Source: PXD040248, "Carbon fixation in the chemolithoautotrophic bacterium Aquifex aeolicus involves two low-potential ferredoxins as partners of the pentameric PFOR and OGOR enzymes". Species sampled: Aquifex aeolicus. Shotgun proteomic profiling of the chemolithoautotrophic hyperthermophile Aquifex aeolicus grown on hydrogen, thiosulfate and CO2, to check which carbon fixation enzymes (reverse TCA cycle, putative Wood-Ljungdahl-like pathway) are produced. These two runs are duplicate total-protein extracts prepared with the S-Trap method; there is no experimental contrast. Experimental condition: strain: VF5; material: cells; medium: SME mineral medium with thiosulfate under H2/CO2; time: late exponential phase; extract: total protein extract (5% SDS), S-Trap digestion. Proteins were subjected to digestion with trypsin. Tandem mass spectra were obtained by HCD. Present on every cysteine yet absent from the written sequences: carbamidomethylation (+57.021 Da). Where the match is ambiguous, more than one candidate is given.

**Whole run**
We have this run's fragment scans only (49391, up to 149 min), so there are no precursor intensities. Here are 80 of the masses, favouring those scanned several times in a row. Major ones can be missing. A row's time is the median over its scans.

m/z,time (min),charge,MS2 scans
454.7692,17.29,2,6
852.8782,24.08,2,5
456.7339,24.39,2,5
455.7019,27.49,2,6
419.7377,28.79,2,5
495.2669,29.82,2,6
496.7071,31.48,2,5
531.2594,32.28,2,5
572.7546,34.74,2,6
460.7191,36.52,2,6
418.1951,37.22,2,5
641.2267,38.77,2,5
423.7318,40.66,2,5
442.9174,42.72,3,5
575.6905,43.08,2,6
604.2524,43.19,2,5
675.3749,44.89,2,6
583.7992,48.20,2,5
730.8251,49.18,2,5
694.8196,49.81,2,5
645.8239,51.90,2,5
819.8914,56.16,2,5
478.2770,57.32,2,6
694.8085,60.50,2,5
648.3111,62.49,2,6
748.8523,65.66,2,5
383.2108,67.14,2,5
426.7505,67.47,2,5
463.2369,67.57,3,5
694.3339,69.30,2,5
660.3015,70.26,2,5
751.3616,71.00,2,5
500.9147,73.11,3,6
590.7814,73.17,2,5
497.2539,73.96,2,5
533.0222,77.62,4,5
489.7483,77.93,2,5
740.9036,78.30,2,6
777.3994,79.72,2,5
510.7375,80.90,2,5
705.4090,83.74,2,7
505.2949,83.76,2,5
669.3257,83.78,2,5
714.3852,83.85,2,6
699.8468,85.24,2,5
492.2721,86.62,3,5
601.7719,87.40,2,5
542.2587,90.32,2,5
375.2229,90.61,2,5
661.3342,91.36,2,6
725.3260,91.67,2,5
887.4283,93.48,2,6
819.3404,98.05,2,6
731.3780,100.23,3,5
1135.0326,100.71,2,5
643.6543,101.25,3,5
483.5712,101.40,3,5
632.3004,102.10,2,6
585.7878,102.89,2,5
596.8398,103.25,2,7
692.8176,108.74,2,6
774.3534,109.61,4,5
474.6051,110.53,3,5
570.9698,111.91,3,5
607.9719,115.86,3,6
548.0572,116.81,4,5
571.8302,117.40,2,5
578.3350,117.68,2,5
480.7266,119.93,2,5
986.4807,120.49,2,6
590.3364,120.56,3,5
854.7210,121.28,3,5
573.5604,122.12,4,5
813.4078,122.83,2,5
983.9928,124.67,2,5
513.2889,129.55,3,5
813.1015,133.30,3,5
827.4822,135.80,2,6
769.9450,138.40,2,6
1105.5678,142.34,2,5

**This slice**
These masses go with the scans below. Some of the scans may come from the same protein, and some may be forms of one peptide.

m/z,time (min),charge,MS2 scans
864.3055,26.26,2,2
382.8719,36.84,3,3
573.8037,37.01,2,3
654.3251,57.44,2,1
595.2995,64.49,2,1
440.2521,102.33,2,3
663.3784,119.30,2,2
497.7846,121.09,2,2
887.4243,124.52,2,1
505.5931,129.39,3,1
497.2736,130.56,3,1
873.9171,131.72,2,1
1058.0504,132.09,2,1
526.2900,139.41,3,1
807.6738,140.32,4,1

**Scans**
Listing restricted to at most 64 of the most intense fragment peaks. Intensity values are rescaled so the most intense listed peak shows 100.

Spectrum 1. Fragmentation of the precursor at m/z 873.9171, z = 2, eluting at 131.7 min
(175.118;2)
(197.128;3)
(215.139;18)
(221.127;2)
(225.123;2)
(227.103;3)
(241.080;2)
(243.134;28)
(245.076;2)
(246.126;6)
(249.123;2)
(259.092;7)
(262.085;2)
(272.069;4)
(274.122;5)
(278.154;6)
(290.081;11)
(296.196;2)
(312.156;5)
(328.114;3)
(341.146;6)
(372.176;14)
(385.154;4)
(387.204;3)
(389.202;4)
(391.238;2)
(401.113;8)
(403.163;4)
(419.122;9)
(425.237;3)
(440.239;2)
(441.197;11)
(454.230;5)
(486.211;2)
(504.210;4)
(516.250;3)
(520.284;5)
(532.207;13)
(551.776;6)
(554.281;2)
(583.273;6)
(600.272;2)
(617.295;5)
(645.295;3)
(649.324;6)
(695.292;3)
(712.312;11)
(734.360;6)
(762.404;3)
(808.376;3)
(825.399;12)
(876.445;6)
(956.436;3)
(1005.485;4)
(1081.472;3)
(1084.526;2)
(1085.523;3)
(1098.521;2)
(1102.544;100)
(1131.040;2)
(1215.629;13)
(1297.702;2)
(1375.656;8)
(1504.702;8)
Fragment assignments: a2 215.139 | b2-H2O 225.123 | internal PE 227.103 | internal EE-H2O 241.080 | b2 243.134 | internal CL-CO 246.126 | internal EE 259.092 | internal EC-CO 262.085 | internal EC-H2O 272.069 | internal CL 274.122 | y2 278.154 | internal EC 290.081 | internal PEN 341.146 | b3 372.176 | internal ECL-H2O 385.154 | y3 391.238 | internal EEC-H2O 401.113 | internal ECL 403.163 | internal EEC 419.122 | internal LPEN 454.230 | a4 504.210 | y4 520.284 | b4 532.207 | y9^2+ 551.776 | internal PENIE 583.273 | a5 617.295 | b5 645.295 | y5 649.324 | internal PENIEE 712.312 | y6 762.404 | y13-H2O^2+ 808.376 | y7 876.445 | y8 1005.485 | y9-H2O 1084.526 | y9-NH3 1085.523 | b9 1098.521 | y9 1102.544 | y10 1215.629 | y11 1375.656 | y12 1504.702
Proposed sequence: IEECLPENIEEIMK [99%]
From: precorrin-2 dehydrogenase (cysG, O67282)

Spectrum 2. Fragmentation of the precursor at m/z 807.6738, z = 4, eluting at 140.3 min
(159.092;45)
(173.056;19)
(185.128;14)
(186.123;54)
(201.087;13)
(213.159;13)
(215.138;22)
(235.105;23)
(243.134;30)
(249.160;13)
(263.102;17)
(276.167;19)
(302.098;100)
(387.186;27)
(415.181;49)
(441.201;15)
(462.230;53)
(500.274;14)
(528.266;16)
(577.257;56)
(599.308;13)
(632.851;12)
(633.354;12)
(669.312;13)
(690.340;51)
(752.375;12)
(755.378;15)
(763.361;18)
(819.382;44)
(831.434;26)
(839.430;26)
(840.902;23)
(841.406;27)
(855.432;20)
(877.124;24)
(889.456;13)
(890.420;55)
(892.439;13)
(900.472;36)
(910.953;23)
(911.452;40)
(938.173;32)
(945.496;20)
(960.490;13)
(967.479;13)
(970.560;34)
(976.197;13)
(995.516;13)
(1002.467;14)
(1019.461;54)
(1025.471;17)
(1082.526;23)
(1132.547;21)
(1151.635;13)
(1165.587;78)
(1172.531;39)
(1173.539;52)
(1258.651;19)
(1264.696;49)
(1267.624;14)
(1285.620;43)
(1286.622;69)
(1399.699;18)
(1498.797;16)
Fragment assignments: no assignments
Proposed sequence: none found

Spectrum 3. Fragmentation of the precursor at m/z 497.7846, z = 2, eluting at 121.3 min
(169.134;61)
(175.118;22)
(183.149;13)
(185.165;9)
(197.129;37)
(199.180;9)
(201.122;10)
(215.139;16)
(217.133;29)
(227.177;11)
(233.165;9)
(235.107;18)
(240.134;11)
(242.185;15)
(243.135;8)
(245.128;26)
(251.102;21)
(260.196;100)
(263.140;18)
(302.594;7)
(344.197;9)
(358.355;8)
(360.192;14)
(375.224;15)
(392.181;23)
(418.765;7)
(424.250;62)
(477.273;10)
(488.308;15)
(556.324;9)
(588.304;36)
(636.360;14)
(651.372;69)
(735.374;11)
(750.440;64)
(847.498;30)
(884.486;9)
Fragment assignments: internal PV-CO 169.134 | internal PV 197.129 | a2 217.133 | y2-H2O 242.185 | b2 245.128 | y2 260.196 | internal VY 263.140 | b3 344.197 | internal PVY 360.192 | y3 375.224 | internal YLD 392.181 | y7^2+ 424.250 | y4 488.308 | internal PVYLD 588.304 | y5 651.372 | b6 735.374 | y6 750.440 | y7 847.498
Proposed sequence: FPVYLDLK [99%]
From: precorrin-2 dehydrogenase (cysG, O67282)

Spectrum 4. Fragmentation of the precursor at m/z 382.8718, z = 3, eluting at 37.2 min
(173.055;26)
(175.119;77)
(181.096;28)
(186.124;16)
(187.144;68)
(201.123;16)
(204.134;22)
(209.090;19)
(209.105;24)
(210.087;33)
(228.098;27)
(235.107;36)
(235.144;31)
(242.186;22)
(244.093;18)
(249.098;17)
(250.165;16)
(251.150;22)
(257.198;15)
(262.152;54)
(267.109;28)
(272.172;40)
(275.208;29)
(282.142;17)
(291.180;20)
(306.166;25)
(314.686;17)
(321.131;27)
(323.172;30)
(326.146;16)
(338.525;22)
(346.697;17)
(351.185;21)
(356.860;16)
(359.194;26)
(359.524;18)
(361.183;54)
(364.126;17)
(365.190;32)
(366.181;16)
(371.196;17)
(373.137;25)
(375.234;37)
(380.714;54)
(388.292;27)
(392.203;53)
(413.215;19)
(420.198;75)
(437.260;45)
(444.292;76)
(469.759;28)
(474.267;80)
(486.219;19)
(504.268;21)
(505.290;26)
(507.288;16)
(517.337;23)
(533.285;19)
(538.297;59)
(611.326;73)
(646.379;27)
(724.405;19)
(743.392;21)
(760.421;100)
Fragment assignments: b2 173.055 | y4-H2O^2+ 250.165 | y2-H2O 257.198 | y2 275.208 | y5-H2O^2+ 314.686 | y6^2+ 380.714 | y3 388.292 | y7^2+ 437.260 | y9-H2O^2+ 507.288 | y4 517.337 | y5 646.379 | y6-NH3 743.392 | y6 760.421
Proposed sequence: DGTINEELKK [99%]
From: CRISPR type III-associated protein domain-containing protein (aq_380, O66701)

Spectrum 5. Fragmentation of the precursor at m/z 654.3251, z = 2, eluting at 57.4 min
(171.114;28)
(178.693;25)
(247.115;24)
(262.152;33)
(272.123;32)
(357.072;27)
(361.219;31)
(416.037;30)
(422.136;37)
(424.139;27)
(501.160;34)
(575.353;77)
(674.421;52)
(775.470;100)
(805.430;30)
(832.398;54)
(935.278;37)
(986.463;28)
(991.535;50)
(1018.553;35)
Fragment assignments: y2 262.152 | y3 361.219 | y5 575.353 | y6 674.421 | y7 775.470
Proposed sequence: ECNQTVTLVSR selected as M+1 [95%]
From: Uncharacterized protein aq_780 (aq_780, O66975)

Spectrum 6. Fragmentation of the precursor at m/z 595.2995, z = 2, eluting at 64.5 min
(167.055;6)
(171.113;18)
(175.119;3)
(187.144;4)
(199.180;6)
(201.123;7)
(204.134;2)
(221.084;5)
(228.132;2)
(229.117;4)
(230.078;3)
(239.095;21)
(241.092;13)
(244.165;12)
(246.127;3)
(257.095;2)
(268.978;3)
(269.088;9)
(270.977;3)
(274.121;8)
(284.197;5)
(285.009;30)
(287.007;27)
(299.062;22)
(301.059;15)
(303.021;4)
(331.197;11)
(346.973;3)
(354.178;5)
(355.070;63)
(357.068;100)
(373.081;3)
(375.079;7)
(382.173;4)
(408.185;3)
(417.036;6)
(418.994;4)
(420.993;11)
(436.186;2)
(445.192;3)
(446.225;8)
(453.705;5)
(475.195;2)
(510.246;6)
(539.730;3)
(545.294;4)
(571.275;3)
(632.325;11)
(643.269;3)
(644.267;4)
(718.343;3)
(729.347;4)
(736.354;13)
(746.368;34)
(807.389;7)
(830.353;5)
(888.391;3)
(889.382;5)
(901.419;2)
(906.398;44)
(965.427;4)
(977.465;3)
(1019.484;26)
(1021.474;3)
Fragment assignments: b2 171.113 | y2 244.165 | b3 284.197 | y3 331.197 | y8-NH3^2+ 445.192 | y4 446.225 | y8^2+ 453.705 | internal LCNS 475.195 | y9^2+ 510.246 | y5 545.294 | y6 632.325 | y7-NH3 729.347 | y7 746.368 | y8-H2O 888.391 | y8 906.398 | y9 1019.484
Proposed sequence: GILCNSVDSPK [99%]
From: precorrin-2 dehydrogenase (cysG, O67282)

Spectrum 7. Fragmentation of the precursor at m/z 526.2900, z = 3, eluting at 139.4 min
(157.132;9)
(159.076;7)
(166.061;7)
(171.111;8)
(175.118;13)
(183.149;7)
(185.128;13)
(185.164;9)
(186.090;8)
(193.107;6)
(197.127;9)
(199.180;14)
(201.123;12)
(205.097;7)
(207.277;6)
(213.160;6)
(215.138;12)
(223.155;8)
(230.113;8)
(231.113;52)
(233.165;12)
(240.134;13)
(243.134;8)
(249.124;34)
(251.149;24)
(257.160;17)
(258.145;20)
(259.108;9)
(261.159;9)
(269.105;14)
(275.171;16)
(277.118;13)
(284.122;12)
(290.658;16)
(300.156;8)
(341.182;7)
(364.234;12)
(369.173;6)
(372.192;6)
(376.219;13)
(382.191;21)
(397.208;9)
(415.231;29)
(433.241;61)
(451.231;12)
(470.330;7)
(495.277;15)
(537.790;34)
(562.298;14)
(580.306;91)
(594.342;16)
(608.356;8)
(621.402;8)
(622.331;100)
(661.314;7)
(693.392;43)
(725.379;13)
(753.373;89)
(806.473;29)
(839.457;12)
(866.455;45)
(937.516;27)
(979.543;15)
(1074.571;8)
Fragment assignments: internal GT 159.076 | internal FG 205.097 | internal IH-CO 223.155 | internal TQ 230.113 | internal FL-CO 233.165 | a2 249.124 | internal IH 251.149 | y2-H2O 257.160 | y2-NH3 258.145 | b2-H2O 259.108 | internal FL 261.159 | internal HM 269.105 | y2 275.171 | b2 277.118 | y5^2+ 290.658 | internal LIH 364.234 | b3-H2O 372.192 | y3 376.219 | internal IHM 382.191 | y4-H2O 415.231 | y4 433.241 | internal LIHM 495.277 | y9^2+ 537.790 | y5-H2O 562.298 | y5 580.306 | y10^2+ 594.342 | b5-H2O 622.331 | y6 693.392 | b6-H2O 753.373 | y7 806.473 | b7-H2O 866.455 | y8 937.516 | b8-H2O 979.543 | y9 1074.571
Proposed sequence: EFLIHMLLFGTQK [99%]
From: CRISPR type III-associated protein domain-containing protein (aq_380, O66701)

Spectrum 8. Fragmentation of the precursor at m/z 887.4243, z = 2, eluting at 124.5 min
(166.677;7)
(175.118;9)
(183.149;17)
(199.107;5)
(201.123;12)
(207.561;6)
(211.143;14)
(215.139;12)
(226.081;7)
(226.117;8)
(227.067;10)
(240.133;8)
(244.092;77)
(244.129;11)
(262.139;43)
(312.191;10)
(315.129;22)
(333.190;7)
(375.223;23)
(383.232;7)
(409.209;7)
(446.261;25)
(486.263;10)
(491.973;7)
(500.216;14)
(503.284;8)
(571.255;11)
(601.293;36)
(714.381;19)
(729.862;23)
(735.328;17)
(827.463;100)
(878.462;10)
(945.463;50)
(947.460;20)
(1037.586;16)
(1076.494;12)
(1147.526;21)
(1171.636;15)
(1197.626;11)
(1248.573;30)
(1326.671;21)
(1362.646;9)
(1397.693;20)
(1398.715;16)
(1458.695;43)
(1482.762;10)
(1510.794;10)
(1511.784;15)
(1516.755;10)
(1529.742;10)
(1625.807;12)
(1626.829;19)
Fragment assignments: no assignments
Proposed sequence: no reliable match
Some peaks fit a peptide that may have been co-isolated: VRTEDLLPLCEALDK (2+), giving y2 262.139 | y3 375.223 | y4 446.261 | b4 486.263 | b5 601.293 | b6 714.381 | b7 827.463 | y10 1171.636 | b10 1197.626 | b11 1326.671 | b13 1510.794 | y13 1516.755

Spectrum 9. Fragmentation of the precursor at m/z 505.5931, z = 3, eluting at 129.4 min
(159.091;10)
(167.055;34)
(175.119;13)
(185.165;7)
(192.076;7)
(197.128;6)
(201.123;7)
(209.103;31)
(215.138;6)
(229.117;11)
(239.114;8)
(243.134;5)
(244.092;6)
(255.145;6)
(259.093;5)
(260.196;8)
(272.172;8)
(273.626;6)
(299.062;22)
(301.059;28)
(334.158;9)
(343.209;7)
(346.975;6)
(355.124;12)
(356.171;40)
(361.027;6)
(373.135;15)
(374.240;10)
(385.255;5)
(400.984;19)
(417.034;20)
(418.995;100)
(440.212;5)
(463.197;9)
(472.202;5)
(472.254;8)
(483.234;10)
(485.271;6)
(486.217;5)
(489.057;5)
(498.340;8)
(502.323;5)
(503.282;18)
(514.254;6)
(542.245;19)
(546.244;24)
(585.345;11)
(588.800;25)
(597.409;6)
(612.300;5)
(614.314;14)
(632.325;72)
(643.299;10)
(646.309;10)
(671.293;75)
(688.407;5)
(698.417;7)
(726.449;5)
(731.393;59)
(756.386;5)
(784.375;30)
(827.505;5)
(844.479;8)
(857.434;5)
Fragment assignments: imm. W 159.091 | internal VE-CO 201.123 | b2 209.103 | internal EI-CO 215.138 | internal VE 229.117 | internal EI 243.134 | internal EN 244.092 | internal EE 259.093 | y2 260.196 | internal EEN-H2O 355.124 | b3 356.171 | internal EEN 373.135 | y3 374.240 | internal FWE 463.197 | internal VEEN 472.202 | y4-H2O 485.271 | internal EENI 486.217 | y4 503.282 | a4 514.254 | b4 542.245 | y5-H2O 614.314 | y5 632.325 | a5 643.299 | b5 671.293 | y6 731.393 | a6 756.386 | b6 784.375 | y7 844.479
Proposed sequence: AHFWEIVEENIK [99%]
From: CRISPR type III-associated protein domain-containing protein (aq_380, O66701)

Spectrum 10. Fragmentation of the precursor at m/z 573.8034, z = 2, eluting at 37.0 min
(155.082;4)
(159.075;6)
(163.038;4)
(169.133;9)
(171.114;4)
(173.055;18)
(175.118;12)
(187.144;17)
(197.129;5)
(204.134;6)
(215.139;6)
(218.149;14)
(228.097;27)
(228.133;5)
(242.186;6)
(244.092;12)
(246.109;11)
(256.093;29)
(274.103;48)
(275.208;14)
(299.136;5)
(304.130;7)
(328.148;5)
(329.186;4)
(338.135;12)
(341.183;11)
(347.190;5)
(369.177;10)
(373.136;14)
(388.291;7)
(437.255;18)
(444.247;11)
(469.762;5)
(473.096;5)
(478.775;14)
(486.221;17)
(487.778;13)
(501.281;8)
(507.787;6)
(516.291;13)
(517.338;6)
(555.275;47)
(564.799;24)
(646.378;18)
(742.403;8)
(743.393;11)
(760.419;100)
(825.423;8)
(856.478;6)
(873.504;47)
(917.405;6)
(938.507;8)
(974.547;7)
Same neutral mass as scan 4, in a different charge state and at about the same time. The peaks in common include that scan's b2, y2, y3, y4, y5, y6 and y7^2+.
Fragment assignments: internal GT 159.075 | b2 173.055 | internal TI-CO 187.144 | internal TI-H2O 197.129 | internal TI 215.139 | internal IN 228.133 | internal LK 242.186 | internal NE 244.092 | a3 246.109 | b3-H2O 256.093 | b3 274.103 | y2 275.208 | b4-H2O 369.177 | internal NEE 373.136 | y3 388.291 | y7^2+ 437.255 | y8-H2O^2+ 478.775 | internal INEE 486.221 | y8^2+ 487.778 | y9^2+ 516.291 | y4 517.338 | p-H2O^2+ 564.799 | y5 646.378 | y6-H2O 742.403 | y6-NH3 743.393 | y6 760.419 | y7-NH3 856.478 | y7 873.504 | y8 974.547
Proposed sequence: DGTINEELKK [99%]
From: CRISPR type III-associated protein domain-containing protein (aq_380, O66701)

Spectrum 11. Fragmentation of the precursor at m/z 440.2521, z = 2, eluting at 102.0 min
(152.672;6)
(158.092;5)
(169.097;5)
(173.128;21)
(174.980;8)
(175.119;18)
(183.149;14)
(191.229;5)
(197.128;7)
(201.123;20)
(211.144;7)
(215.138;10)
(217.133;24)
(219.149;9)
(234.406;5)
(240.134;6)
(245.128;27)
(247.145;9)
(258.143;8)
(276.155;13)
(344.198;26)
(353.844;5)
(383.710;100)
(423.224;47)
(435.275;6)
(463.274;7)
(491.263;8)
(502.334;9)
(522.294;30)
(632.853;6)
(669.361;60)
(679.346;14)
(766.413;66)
Fragment assignments: a2 183.149 | b2 211.144 | internal PF-CO 217.133 | internal FV-CO 219.149 | internal PF 245.128 | internal FV 247.145 | y2-H2O 258.143 | y2 276.155 | internal PFV 344.198 | y6^2+ 383.710 | y3 423.224 | internal PFVF 491.263 | y4 522.294 | y5 669.361 | y6 766.413
Proposed sequence: IPFVFEK [99%]
From: Uncharacterized protein aq_780 (aq_780, O66975)

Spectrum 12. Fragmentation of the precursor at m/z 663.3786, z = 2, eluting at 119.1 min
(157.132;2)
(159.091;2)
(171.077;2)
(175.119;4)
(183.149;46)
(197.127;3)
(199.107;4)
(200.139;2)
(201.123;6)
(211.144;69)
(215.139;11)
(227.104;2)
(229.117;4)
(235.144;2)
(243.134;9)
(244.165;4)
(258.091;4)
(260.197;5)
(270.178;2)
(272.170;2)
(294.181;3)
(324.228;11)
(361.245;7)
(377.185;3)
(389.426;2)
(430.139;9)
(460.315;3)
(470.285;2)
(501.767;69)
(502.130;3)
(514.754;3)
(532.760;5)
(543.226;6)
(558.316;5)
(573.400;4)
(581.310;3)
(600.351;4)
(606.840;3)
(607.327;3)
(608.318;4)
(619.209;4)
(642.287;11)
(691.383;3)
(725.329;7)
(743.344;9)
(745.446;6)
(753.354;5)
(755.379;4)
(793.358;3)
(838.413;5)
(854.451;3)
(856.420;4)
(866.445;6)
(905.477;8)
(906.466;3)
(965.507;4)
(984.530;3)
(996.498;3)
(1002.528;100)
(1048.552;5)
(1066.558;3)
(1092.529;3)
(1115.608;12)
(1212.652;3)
Fragment assignments: a2 183.149 | internal TI-H2O 197.127 | internal VT 201.123 | b2 211.144 | internal TI 215.139 | internal DI 229.117 | internal PC 258.091 | y2 260.197 | b3 324.228 | y3 361.245 | internal PCGD 430.139 | y4 460.315 | y9^2+ 501.767 | internal PCGDI 543.226 | y10^2+ 558.316 | y5 573.400 | b5 581.310 | y11^2+ 606.840 | internal PCGDIV 642.287 | y7 745.446 | b7 753.354 | b8 866.445 | y8 905.477 | b9 965.507 | y9 1002.528 | b10-H2O 1048.552 | b10 1066.558 | y10 1115.608
Proposed sequence: IPIPCGDIVTIK [99%]
From: CRISPR type III-associated protein domain-containing protein (aq_380, O66701)

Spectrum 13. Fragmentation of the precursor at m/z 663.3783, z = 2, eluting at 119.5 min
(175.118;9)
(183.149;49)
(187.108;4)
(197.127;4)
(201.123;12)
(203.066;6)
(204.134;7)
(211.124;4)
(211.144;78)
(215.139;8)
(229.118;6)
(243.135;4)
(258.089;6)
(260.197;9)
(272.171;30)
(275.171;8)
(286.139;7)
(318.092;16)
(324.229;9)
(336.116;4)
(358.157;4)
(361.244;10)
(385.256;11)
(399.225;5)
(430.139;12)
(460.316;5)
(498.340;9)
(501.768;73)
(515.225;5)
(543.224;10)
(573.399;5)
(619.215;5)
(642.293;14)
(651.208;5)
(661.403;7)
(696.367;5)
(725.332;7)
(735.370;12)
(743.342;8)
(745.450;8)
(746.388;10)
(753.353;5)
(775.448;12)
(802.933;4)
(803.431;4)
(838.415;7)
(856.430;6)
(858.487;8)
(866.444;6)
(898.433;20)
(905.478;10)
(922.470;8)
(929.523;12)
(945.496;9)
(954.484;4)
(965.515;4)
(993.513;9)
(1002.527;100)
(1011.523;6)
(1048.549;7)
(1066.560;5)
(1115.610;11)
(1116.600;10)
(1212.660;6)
The same precursor as scan 12 and at about the same time. Shared peaks include scan 12's y3, y4, y5, y7, y8, y9, y9^2+ and y10.
Fragment assignments: a2 183.149 | internal TI-H2O 197.127 | internal VT 201.123 | b2 211.144 | internal TI 215.139 | internal DI 229.118 | internal PC 258.089 | y2 260.197 | internal GDI 286.139 | b3 324.229 | y3 361.244 | internal PCGD 430.139 | y4 460.316 | y9^2+ 501.768 | internal PCGDI 543.224 | y5 573.399 | internal PCGDIV 642.293 | y7 745.450 | b7 753.353 | b8 866.444 | y8 905.478 | b9 965.515 | y9 1002.527 | b10-H2O 1048.549 | b10 1066.560 | y10 1115.610 | y11 1212.660
Proposed sequence: IPIPCGDIVTIK [99%]
From: CRISPR type III-associated protein domain-containing protein (aq_380, O66701)

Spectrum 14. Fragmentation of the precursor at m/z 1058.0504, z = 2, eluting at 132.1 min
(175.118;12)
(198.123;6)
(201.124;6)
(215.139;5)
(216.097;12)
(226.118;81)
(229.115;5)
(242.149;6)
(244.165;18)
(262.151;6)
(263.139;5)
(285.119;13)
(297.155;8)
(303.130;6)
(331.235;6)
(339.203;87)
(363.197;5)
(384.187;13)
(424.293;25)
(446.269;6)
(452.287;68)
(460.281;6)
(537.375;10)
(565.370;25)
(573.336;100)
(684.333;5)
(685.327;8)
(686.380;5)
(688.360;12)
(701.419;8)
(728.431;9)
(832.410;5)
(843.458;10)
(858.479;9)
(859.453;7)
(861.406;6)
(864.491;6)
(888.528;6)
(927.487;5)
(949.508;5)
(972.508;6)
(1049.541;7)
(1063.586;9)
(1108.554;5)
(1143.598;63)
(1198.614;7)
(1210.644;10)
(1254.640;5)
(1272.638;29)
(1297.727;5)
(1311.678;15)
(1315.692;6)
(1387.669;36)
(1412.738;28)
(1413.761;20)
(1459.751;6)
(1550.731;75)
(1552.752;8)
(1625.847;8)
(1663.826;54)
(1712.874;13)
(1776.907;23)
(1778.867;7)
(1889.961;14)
Fragment assignments: y1 175.118 | a2 198.123 | internal IT 215.139 | b2 226.118 | internal QL 242.149 | y2 262.151 | b3 339.203 | y3 363.197 | a4 424.293 | b4 452.287 | a5 537.375 | b5 565.370 | y5 573.336 | y13-H2O^2+ 685.327 | y6 688.360 | b6 728.431 | y15^2+ 832.410 | b7 843.458 | y9-H2O 927.487 | b8 972.508 | p-NH3^2+ 1049.541 | y11 1143.598 | y12-H2O 1254.640 | y12 1272.638 | y13 1387.669 | y14 1550.731 | y15 1663.826 | y16 1776.907 | y17 1889.961
Proposed sequence: PQLIIYDEPTSGLDPITSR [99%]
From: ABC transporter (abcT12, O67894)

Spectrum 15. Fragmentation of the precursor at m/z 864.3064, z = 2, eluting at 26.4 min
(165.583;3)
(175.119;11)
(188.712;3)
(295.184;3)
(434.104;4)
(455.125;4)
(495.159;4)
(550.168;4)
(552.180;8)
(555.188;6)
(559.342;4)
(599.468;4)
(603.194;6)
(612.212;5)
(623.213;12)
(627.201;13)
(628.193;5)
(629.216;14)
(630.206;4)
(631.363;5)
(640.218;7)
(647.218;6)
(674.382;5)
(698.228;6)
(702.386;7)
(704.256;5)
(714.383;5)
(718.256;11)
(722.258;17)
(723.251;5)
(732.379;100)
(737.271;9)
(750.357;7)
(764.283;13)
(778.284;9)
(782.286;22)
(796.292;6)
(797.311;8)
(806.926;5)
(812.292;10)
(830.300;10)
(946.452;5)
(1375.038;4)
Fragment assignments: no assignments
Proposed sequence: no peptide assigned

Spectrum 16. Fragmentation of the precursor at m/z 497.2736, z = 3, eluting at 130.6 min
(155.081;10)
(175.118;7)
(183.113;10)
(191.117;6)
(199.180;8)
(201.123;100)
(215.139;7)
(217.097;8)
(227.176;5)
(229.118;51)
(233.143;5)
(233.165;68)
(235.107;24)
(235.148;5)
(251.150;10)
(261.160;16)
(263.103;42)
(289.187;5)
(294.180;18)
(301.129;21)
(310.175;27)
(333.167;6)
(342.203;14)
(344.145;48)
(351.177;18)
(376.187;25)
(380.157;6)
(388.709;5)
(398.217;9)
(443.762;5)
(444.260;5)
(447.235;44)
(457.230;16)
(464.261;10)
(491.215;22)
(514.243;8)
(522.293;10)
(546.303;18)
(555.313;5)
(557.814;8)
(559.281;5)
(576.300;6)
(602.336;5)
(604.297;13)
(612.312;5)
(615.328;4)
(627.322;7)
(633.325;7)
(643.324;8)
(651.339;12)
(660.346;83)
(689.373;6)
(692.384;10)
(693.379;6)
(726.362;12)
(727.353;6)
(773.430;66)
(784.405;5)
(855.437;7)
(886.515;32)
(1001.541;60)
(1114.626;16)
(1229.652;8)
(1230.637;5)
Fragment assignments: internal LI-CO 199.180 | internal DL-CO 201.123 | internal LI 227.176 | internal DL 229.118 | a2 233.165 | internal FD-CO 235.107 | b2 261.160 | internal FD 263.103 | internal HY 301.129 | y2 310.175 | internal LDL 342.203 | internal DLD 344.145 | internal NVH 351.177 | b3 376.187 | y7^2+ 443.762 | y7^2+ 13C 444.260 | y3 447.235 | internal DLDL 457.230 | internal INVH 464.261 | internal FDLD 491.215 | internal NVHY 514.243 | y4 546.303 | y9^2+ 557.814 | a5 576.300 | b5 604.297 | y10^2+ 615.328 | y5-NH3 643.324 | y5 660.346 | y6 773.430 | y7 886.515 | y8 1001.541 | y9 1114.626 | y10 1229.652
Proposed sequence: IFDLDLINVHYK [99%]
From: CRISPR type III-associated protein domain-containing protein (aq_380, O66701)

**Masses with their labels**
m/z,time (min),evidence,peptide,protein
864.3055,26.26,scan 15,unknown,-
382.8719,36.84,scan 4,DGTINEELKK,CRISPR type III-associated protein domain-containing protein (O66701)
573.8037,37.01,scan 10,DGTINEELKK,CRISPR type III-associated protein domain-containing protein (O66701)
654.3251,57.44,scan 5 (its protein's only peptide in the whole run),ECNQTVTLVSR selected as M+1,aq_780 (rests on one peptide)
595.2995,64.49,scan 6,GILCNSVDSPK,cysG
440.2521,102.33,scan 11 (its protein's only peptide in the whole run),IPFVFEK,aq_780 (rests on one peptide)
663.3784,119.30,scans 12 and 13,IPIPCGDIVTIK,CRISPR type III-associated protein domain-containing protein (O66701)
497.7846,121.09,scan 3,FPVYLDLK,cysG
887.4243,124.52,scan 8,unknown,-
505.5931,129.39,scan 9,AHFWEIVEENIK,CRISPR type III-associated protein domain-containing protein (O66701)
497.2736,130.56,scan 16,IFDLDLINVHYK,CRISPR type III-associated protein domain-containing protein (O66701)
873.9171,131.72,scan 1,IEECLPENIEEIMK,cysG
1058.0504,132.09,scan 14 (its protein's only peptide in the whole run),PQLIIYDEPTSGLDPITSR,abcT12 (rests on one peptide)
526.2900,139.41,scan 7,EFLIHMLLFGTQK,CRISPR type III-associated protein domain-containing protein (O66701)
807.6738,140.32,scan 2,unknown,-

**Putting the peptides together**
- Scans 1, 3 and 6: 3 peptides of precorrin-2 dehydrogenase (cysG, O67282). These scans cover residues 5-12, 98-108 and 144-157 of its 187 residues.
- Scans 4, 7, 9, 10, 12, 13 and 16: 5 peptides of CRISPR type III-associated protein domain-containing protein (aq_380, O66701). These scans cover residues 63-74, 84-93, 190-201, 231-243 and 265-276 of its 373 residues.
- Scans 5 and 11: 2 peptides of Uncharacterized protein aq_780 (aq_780, O66975). These scans cover residues 51-57 and 107-117 of its 170 residues.